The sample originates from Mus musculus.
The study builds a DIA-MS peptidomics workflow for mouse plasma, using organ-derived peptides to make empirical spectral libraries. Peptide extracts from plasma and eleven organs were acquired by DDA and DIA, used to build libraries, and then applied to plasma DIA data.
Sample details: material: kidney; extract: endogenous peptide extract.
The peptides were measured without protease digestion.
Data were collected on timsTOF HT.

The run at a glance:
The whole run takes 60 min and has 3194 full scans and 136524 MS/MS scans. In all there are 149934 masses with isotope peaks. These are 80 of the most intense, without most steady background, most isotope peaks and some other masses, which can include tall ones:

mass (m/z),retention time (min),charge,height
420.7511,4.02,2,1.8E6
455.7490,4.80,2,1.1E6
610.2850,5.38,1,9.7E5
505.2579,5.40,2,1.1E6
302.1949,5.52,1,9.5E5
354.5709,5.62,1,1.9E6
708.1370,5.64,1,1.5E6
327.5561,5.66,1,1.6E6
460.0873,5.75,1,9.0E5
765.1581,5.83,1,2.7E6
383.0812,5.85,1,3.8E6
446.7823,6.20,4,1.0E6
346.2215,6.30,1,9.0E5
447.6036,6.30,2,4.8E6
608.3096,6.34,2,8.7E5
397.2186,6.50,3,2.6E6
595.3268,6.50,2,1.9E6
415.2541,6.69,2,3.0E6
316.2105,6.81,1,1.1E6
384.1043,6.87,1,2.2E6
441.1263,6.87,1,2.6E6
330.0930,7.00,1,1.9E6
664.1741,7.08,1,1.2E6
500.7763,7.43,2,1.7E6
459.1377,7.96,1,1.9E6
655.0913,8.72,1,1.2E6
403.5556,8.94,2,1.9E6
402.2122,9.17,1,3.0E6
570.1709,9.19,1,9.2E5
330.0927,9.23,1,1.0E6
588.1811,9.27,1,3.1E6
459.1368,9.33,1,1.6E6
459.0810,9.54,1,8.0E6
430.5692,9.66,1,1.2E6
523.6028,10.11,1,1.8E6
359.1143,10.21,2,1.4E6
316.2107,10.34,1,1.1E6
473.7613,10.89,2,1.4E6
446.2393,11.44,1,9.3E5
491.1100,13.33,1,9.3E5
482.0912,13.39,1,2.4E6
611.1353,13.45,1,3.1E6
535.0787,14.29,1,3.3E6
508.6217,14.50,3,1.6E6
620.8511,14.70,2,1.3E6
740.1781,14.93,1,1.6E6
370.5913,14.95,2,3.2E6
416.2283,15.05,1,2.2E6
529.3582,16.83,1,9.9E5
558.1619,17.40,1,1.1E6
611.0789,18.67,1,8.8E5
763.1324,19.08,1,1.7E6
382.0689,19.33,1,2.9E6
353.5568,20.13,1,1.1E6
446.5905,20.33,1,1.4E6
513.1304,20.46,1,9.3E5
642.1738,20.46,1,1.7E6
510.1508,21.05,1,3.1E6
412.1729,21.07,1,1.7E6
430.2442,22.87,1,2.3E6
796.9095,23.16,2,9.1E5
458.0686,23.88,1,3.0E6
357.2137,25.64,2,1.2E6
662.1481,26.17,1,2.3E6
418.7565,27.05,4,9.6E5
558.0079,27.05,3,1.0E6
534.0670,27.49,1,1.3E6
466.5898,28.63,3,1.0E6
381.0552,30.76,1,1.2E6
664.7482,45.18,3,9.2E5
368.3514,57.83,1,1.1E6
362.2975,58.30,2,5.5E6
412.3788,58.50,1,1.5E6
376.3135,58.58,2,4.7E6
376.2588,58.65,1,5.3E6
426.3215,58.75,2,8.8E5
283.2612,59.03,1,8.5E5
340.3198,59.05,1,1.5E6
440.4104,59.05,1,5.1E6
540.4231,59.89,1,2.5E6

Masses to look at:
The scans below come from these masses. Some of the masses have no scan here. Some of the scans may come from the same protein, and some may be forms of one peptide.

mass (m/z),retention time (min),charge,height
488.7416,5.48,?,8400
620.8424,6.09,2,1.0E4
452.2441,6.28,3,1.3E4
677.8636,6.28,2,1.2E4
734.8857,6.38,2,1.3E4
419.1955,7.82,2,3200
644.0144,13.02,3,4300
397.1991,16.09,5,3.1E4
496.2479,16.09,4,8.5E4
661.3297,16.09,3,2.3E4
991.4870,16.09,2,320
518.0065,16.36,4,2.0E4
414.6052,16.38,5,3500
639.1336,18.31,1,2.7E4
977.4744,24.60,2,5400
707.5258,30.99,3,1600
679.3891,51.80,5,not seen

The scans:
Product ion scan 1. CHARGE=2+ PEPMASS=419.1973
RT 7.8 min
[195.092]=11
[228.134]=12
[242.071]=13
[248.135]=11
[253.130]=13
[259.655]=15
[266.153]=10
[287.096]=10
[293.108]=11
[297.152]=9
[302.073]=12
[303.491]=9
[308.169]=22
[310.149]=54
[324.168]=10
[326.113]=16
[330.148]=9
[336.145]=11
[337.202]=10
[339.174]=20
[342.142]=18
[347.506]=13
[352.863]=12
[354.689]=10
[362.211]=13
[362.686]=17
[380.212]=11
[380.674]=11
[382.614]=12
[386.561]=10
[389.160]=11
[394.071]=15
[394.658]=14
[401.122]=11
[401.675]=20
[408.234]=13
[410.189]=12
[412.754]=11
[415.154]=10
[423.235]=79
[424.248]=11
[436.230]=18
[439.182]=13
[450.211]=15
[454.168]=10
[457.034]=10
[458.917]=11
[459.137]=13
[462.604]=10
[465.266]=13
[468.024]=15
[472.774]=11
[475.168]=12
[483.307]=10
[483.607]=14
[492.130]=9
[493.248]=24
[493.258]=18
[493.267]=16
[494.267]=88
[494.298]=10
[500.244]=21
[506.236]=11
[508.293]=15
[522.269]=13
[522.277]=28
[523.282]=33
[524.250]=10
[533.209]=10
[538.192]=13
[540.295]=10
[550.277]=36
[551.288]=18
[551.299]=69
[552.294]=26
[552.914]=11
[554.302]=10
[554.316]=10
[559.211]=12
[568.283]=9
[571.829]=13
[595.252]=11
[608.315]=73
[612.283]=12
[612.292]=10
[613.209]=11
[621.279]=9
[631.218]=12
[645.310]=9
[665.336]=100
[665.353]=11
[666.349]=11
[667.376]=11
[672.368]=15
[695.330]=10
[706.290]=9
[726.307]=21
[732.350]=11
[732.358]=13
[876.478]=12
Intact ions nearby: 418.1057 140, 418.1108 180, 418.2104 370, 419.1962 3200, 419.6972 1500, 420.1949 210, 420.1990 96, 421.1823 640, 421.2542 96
Marked peaks:
253.13: y2
310.15: y3
423.24: y4
494.27: y5
551.29: y6
608.32: y7
665.34: y8
287.10: b4
415.15: b6
326.11: b5-H2O
410.19: parent-H2O 2+
308.17: internal LGH
Top hit: DGGGGALGHP
Probability: 0.99
From: NADH dehydrogenase [ubiquinone] iron-sulfur protein 6, mitochondrial (Ndufs6, P52503)

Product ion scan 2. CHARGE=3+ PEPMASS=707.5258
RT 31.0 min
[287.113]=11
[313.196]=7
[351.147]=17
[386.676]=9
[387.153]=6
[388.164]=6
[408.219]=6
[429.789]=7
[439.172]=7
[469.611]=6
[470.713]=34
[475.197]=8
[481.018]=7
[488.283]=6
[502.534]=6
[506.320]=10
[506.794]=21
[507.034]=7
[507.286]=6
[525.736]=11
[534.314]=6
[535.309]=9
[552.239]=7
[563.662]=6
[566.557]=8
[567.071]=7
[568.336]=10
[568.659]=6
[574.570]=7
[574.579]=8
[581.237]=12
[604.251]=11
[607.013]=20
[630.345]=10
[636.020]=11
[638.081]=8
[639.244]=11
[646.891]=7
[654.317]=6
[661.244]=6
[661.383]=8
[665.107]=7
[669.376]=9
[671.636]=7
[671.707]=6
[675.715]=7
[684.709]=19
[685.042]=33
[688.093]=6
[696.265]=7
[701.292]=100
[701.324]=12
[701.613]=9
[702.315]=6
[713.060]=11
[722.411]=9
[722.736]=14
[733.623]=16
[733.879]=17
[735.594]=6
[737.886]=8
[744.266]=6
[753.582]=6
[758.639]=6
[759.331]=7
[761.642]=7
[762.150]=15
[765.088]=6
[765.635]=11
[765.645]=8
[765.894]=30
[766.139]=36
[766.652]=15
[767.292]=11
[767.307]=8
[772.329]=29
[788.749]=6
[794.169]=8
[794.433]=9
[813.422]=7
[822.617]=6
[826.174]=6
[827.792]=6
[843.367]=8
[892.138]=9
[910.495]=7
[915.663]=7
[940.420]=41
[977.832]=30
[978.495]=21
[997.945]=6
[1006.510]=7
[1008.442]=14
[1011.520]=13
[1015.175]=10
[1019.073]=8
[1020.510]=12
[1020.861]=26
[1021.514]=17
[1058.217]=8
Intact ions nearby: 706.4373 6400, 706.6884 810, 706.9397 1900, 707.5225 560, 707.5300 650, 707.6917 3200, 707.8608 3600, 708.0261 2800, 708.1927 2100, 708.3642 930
Marked peaks: nothing assigned
Top hit: no peptide assigned

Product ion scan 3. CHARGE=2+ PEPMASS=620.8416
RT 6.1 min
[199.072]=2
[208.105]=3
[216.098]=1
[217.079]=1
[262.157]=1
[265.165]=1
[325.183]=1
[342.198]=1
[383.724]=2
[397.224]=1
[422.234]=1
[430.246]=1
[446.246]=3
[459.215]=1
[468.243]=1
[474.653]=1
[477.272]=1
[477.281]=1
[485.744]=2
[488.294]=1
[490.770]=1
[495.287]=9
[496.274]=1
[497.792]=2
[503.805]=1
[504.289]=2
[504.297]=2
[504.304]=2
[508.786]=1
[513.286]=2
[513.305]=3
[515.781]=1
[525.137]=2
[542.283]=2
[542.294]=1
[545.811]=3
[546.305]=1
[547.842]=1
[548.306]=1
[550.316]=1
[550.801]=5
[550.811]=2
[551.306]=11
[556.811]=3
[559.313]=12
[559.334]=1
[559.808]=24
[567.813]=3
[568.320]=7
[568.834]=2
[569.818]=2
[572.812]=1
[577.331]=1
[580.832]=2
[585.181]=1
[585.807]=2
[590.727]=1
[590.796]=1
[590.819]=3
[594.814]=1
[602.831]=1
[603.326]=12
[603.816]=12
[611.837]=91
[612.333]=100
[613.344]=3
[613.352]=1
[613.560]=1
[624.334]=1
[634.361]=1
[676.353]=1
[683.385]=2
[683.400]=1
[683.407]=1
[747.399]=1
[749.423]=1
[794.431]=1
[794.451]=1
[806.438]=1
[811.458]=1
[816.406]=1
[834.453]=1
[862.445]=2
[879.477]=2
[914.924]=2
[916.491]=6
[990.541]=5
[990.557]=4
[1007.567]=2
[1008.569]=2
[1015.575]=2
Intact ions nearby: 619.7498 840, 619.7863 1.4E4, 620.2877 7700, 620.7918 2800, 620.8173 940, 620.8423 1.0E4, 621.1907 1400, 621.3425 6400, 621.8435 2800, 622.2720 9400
Marked peaks:
430.25: y9 2+
916.49: y10
1015.58: y11
556.81: y12 2+
325.18: b3
495.29: b5
879.48: b10
1007.57: b11
504.29: b11 2+
568.32: b12 2+
216.10: y2-H2O
217.08: y2-NH3
459.22: y5-NH3
548.31: y12-NH3 2+
208.11: b2-H2O
477.28: b5-H2O
634.36: b6-NH3
862.45: b10-NH3
990.54: b11-NH3
559.31: b12-H2O 2+
559.81: b12-NH3 2+
611.84: parent-H2O 2+
612.33: parent-NH3 2+
1008.57: b11 isotope
Top hit: QPVGLRGGGGKQS
Probability: 0.99
From: Kinesin-1 heavy chain (Kif5b, Q61768)

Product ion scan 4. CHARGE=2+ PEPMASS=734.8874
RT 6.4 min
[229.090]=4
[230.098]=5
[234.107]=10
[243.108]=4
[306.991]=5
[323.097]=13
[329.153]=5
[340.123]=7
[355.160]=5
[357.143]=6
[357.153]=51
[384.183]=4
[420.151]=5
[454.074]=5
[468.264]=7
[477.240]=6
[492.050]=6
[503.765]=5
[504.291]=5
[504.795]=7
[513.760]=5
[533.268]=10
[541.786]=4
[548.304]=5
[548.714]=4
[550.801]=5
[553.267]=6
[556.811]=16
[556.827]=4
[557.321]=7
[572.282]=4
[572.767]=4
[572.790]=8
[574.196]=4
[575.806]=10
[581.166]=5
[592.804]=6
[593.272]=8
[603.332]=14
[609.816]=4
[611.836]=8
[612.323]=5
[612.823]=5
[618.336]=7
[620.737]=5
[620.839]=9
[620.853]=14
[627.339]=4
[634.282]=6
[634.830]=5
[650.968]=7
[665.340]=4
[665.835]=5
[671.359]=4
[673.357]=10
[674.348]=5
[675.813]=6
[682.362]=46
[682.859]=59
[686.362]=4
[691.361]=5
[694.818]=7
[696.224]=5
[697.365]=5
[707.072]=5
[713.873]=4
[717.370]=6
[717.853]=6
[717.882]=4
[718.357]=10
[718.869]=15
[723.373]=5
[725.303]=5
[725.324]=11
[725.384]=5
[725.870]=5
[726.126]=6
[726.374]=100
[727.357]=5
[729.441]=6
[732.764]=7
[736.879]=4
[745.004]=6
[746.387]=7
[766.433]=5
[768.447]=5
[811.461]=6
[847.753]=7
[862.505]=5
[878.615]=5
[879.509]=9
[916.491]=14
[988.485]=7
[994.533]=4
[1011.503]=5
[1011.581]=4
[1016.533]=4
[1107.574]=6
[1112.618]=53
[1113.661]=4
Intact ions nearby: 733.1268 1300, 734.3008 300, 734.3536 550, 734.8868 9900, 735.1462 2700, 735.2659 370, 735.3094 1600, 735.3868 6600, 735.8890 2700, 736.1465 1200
Compared with scan 3, the neutral mass is about 228.09 Da heavier. Recurring here: scan 3's y10 and y12 2+. Moved by the same mass, divided by the ion's charge: scan 3's b3 to 553.27 (b5 here), b5 to 723.37 (b7 here), b10 to 1107.57 (b12 here), b11 2+ to 618.34 (b13 2+ here), b12 2+ to 682.36 (b14 2+ here).
Marked peaks:
234.11: y2
533.27: y6
746.39: y8
916.49: y10
1112.62: y12
556.81: y12 2+
620.84: y13 2+
229.09: b2
357.15: b3
553.27: b5
723.37: b7
1107.57: b12
618.34: b13 2+
682.36: b14 2+
572.28: y7-H2O
548.30: y12-NH3 2+
611.84: y13-H2O 2+
612.32: y13-NH3 2+
340.12: b3-NH3
593.27: b6-NH3
609.82: b13-NH3 2+
673.36: b14-H2O 2+
329.15: a3
725.87: parent-H2O 2+
726.37: parent-NH3 2+
243.11: internal NQ
612.82: y13-NH3 2+ isotope
682.86: b14 2+ isotope
Top hit: NNQPVGLRGGGGKQS
Probability: 0.99
From: Kinesin-1 heavy chain (Kif5b, Q61768)

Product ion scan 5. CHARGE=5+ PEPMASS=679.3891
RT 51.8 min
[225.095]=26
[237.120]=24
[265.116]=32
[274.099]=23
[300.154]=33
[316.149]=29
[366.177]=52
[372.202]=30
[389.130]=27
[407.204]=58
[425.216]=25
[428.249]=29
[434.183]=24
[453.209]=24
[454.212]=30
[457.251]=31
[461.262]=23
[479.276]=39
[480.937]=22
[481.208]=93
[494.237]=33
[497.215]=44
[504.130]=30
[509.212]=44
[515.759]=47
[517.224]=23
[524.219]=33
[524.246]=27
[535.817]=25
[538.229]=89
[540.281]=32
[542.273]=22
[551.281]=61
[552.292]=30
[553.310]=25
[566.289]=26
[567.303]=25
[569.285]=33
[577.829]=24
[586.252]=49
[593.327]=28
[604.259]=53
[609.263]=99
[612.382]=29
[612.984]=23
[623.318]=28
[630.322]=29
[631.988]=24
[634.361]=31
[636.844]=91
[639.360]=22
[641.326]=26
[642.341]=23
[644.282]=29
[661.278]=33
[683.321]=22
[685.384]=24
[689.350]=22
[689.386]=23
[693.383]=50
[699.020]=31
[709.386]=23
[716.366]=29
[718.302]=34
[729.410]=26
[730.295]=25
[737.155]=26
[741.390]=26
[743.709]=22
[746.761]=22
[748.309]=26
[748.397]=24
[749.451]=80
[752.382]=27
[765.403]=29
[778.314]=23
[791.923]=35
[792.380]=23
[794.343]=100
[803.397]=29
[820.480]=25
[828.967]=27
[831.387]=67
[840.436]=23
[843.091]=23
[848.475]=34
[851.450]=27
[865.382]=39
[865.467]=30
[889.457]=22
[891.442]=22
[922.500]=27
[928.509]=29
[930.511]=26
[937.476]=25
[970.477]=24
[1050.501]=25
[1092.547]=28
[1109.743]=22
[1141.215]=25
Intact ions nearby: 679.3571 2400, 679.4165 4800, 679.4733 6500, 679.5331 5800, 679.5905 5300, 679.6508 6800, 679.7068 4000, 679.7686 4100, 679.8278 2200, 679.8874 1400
Marked peaks: nothing assigned
Top hit: no peptide assigned

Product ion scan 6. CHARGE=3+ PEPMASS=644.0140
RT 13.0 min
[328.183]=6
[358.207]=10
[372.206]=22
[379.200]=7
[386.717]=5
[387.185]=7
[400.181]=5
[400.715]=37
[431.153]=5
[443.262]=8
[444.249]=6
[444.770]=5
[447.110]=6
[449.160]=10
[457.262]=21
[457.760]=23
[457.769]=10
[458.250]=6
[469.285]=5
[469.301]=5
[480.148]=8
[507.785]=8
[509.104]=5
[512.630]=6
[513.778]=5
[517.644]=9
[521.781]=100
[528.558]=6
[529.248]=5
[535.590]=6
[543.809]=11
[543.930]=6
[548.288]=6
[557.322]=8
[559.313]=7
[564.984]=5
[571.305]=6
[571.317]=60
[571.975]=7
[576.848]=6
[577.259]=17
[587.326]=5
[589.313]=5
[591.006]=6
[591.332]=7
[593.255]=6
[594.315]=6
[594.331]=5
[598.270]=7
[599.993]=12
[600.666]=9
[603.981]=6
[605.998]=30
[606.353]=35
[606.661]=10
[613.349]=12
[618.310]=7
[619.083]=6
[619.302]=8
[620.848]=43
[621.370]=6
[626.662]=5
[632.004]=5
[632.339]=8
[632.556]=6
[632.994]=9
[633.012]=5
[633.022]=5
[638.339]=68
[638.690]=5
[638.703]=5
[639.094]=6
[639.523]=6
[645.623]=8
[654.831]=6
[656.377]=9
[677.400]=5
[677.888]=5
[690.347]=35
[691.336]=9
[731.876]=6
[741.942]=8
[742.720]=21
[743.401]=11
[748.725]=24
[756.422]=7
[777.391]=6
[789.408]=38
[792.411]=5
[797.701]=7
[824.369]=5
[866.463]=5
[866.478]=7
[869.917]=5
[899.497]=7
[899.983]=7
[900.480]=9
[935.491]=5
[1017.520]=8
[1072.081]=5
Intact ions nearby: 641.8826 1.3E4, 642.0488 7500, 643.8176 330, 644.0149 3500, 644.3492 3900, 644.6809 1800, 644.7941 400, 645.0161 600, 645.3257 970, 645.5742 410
Marked peaks:
449.16: y4
577.26: y5
690.35: y6
789.41: y7
1017.52: y9
594.32: y11 2+
469.29: b4
606.35: b5
743.40: b6
372.21: b6 2+
400.72: b7 2+
457.26: b8 2+
521.78: b9 2+
571.32: b10 2+
620.85: b11 2+
677.40: b12 2+
899.50: b16 2+
431.15: y4-H2O
589.31: b5-NH3
638.34: parent-NH3 3+
457.76: b8 2+ isotope
Top hit: AQLRHHGLEVVIKNDSN
Probability: 0.99
From: Upstream stimulatory factor 1 (Usf1, Q61069)

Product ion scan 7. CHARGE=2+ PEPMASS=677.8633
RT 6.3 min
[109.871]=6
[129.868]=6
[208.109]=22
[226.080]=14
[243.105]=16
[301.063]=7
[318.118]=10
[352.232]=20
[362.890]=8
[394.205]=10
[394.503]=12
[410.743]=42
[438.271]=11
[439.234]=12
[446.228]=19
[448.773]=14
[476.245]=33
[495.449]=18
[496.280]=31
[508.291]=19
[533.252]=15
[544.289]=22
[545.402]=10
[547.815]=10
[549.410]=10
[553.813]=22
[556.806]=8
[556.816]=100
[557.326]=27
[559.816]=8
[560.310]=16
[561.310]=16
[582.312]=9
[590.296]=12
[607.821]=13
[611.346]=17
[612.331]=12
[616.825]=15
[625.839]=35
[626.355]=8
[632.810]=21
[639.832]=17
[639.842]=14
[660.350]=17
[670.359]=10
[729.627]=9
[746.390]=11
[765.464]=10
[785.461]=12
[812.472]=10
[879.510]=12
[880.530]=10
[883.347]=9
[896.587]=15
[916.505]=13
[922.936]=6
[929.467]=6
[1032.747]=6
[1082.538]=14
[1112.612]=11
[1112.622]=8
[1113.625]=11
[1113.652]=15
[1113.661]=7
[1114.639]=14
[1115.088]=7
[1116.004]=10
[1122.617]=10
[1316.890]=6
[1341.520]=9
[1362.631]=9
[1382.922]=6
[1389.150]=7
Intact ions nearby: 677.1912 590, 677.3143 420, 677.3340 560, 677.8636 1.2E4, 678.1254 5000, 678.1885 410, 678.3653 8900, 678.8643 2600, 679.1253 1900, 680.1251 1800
Compared with scan 3, the neutral mass is about 114.04 Da heavier. The peaks in common include that scan's y10 and y12 2+. Moved by the same mass, divided by the ion's charge: that scan's b3 to 439.23 (b4 here), b11 2+ to 561.31 (b12 2+ here).
Marked peaks:
476.25: y5
590.30: y7
746.39: y8
916.51: y10
508.29: y11 2+
1112.62: y12
556.82: y12 2+
243.11: b2
439.23: b4
561.31: b12 2+
547.82: y12-H2O 2+
612.33: y13-NH3 2+
226.08: b2-NH3
616.83: b13-NH3 2+
Top hit: NQPVGLRGGGGKQS
Probability: 0.99
From: Kinesin-1 heavy chain (Kif5b, Q61768)

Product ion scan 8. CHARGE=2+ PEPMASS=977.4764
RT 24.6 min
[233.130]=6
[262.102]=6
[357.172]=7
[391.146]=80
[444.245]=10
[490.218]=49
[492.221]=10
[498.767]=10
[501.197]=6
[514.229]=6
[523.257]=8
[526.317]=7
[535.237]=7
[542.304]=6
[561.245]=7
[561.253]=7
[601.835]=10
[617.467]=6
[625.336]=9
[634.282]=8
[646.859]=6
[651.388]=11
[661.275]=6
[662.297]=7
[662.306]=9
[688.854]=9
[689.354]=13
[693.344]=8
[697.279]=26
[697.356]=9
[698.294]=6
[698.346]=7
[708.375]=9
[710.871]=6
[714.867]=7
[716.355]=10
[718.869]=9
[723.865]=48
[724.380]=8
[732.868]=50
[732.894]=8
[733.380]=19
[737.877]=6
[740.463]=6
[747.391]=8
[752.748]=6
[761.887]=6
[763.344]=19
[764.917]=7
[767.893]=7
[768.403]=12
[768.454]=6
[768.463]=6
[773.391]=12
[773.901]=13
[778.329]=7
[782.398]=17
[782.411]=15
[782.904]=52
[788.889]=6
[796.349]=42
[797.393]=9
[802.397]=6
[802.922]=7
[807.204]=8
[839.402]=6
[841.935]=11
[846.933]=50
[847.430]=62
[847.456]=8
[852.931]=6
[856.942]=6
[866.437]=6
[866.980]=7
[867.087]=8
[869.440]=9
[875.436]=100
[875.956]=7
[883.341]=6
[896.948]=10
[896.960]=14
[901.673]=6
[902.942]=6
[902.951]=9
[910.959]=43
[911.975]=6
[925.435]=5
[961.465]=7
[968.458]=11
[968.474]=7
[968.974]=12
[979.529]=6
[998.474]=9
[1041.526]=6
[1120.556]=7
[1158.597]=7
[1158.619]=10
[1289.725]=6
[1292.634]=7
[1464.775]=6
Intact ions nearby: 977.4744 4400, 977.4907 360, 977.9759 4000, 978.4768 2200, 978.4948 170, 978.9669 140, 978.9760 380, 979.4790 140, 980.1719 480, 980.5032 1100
Marked peaks:
262.10: y3
391.15: y4
490.22: y5
561.25: y6
662.30: y7
763.34: y8
1158.60: y12
710.87: y14 2+
869.44: y17 2+
697.28: b6
796.35: b7
1120.56: b10
1292.63: b12
697.36: b13 2+
732.87: b14 2+
782.41: b15 2+
846.93: b16 2+
875.44: b17 2+
910.96: b18 2+
925.44: y18-NH3 2+
778.33: b7-H2O
723.87: b14-H2O 2+
773.39: b15-H2O 2+
773.90: b15-NH3 2+
866.44: b17-H2O 2+
968.47: parent-H2O 2+
968.97: parent-NH3 2+
523.26: internal PYYV
847.43: b16 2+ isotope
Top hit: SEGPYYVKPVATTAVEGAD
Probability: 0.99
From: 26S proteasome non-ATPase regulatory subunit 5 (Psmd5, Q8BJY1)

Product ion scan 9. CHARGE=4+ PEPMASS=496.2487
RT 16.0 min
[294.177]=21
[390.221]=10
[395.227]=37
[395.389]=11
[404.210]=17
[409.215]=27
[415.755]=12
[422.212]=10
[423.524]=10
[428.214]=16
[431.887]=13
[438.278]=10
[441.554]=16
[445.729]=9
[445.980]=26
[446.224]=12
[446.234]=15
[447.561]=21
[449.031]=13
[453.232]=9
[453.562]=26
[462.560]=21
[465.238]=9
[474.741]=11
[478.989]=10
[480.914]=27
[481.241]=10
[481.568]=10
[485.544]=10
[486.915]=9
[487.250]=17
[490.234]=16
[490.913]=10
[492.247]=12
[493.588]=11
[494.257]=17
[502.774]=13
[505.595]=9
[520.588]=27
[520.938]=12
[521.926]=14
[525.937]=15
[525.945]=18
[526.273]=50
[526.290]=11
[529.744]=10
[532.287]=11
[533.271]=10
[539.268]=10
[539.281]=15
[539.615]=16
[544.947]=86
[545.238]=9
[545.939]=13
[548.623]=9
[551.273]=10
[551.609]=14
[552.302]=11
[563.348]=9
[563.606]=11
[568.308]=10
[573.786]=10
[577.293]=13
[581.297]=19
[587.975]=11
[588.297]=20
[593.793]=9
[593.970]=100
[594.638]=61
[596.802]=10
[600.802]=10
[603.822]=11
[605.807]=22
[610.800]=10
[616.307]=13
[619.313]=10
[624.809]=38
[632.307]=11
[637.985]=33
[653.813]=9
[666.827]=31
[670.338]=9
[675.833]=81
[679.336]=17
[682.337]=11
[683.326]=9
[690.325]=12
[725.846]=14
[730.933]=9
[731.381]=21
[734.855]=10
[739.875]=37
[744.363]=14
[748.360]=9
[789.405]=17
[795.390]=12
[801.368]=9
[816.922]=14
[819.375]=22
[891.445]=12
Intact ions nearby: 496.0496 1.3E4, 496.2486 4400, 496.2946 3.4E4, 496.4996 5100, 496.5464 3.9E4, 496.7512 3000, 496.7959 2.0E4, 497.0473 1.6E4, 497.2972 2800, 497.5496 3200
Marked peaks:
294.18: y2
395.23: y3
532.29: y4
619.31: y5
748.36: y6
573.79: y11 2+
431.89: y12 3+
675.83: y13 2+
739.88: y14 2+
493.59: y14 3+
525.94: y15 3+
816.92: y16 2+
544.95: y16 3+
593.97: y17 3+
445.73: y17 4+
682.34: b14 2+
725.85: b15 2+
563.61: b17 3+
666.83: y13-H2O 2+
819.38: b8-NH3
Top hit: AMFGPKGFGRGGAESHTFK
Probability: 0.99
From: Cysteine-rich protein 1 (Crip1, P63254)

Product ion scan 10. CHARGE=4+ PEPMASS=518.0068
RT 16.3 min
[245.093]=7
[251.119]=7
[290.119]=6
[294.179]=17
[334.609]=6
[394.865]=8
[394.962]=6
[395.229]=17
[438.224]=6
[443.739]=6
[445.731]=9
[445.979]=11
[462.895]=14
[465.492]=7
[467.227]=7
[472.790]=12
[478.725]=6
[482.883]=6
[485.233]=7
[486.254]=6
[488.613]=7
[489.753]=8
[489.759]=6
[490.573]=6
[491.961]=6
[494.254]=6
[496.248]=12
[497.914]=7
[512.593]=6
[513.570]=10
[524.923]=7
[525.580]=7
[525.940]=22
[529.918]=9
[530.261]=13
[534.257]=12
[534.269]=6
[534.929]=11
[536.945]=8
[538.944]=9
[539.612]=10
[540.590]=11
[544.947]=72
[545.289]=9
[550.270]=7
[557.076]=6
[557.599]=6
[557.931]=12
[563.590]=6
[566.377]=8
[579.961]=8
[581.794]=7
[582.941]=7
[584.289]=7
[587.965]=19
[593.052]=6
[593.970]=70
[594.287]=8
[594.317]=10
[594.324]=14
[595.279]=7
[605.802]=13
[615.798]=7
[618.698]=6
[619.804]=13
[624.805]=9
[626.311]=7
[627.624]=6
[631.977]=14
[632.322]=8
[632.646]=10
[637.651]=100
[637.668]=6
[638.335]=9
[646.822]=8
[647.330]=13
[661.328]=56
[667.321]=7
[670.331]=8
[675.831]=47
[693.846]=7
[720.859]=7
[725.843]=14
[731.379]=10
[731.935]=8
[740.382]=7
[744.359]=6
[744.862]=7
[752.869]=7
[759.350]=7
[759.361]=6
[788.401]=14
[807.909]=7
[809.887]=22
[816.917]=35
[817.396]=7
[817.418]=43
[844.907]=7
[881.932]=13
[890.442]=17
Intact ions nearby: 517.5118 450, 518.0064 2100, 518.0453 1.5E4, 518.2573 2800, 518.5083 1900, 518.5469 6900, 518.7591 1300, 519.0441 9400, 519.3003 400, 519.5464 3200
Against scan 9, this peptide measures about 87.03 Da heavier. Shared peaks include that scan's y2, y3, y13 2+, y15 3+, y16 2+, y16 3+, y17 3+ and y17 4+. Shifted by that mass, divided by the ion's charge: scan 9's b14 2+ to 725.84 (b15 2+ here).
Marked peaks:
294.18: y2
395.23: y3
467.23: y9 2+
675.83: y13 2+
788.40: y15 2+
525.94: y15 3+
816.92: y16 2+
544.95: y16 3+
890.44: y17 2+
593.97: y17 3+
445.73: y17 4+
637.65: y18 3+
496.25: y19 4+
290.12: b3
661.33: b14 2+
725.84: b15 2+
667.32: y13-NH3 2+
807.91: y16-H2O 2+
881.93: y17-NH3 2+
759.35: b8-NH3
445.98: y17 4+ isotope
817.42: y16 2+ isotope
Top hit: SAMFGPKGFGRGGAESHTFK
Probability: 0.99
From: Cysteine-rich protein 1 (Crip1, P63254)

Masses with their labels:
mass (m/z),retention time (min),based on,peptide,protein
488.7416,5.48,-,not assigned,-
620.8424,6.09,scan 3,QPVGLRGGGGKQS,Kif5b
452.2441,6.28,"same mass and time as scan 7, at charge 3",NQPVGLRGGGGKQS,Kif5b
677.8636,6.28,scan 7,NQPVGLRGGGGKQS,Kif5b
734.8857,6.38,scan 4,NNQPVGLRGGGGKQS,Kif5b
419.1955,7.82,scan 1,DGGGGALGHP,Ndufs6
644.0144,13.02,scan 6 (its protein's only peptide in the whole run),AQLRHHGLEVVIKNDSN,Usf1 (rests on one peptide)
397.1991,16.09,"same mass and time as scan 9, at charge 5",AMFGPKGFGRGGAESHTFK,Crip1
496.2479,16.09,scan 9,AMFGPKGFGRGGAESHTFK,Crip1
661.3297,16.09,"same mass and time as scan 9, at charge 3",AMFGPKGFGRGGAESHTFK,Crip1
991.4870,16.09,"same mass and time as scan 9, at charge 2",AMFGPKGFGRGGAESHTFK,Crip1
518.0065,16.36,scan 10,SAMFGPKGFGRGGAESHTFK,Crip1
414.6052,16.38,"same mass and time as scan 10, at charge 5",SAMFGPKGFGRGGAESHTFK,Crip1
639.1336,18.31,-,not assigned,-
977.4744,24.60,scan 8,SEGPYYVKPVATTAVEGAD,Psmd5
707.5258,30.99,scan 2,not assigned,-
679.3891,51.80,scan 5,not assigned,-

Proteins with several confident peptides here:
- Scans 3, 4 and 7: 3 peptides of Kinesin-1 heavy chain (Kif5b, Q61768). These scans cover residues 949-963 of its 963 residues.
- Scans 9 and 10: 2 peptides of Cysteine-rich protein 1 (Crip1, P63254). These scans cover residues 58-77 of its 77 residues.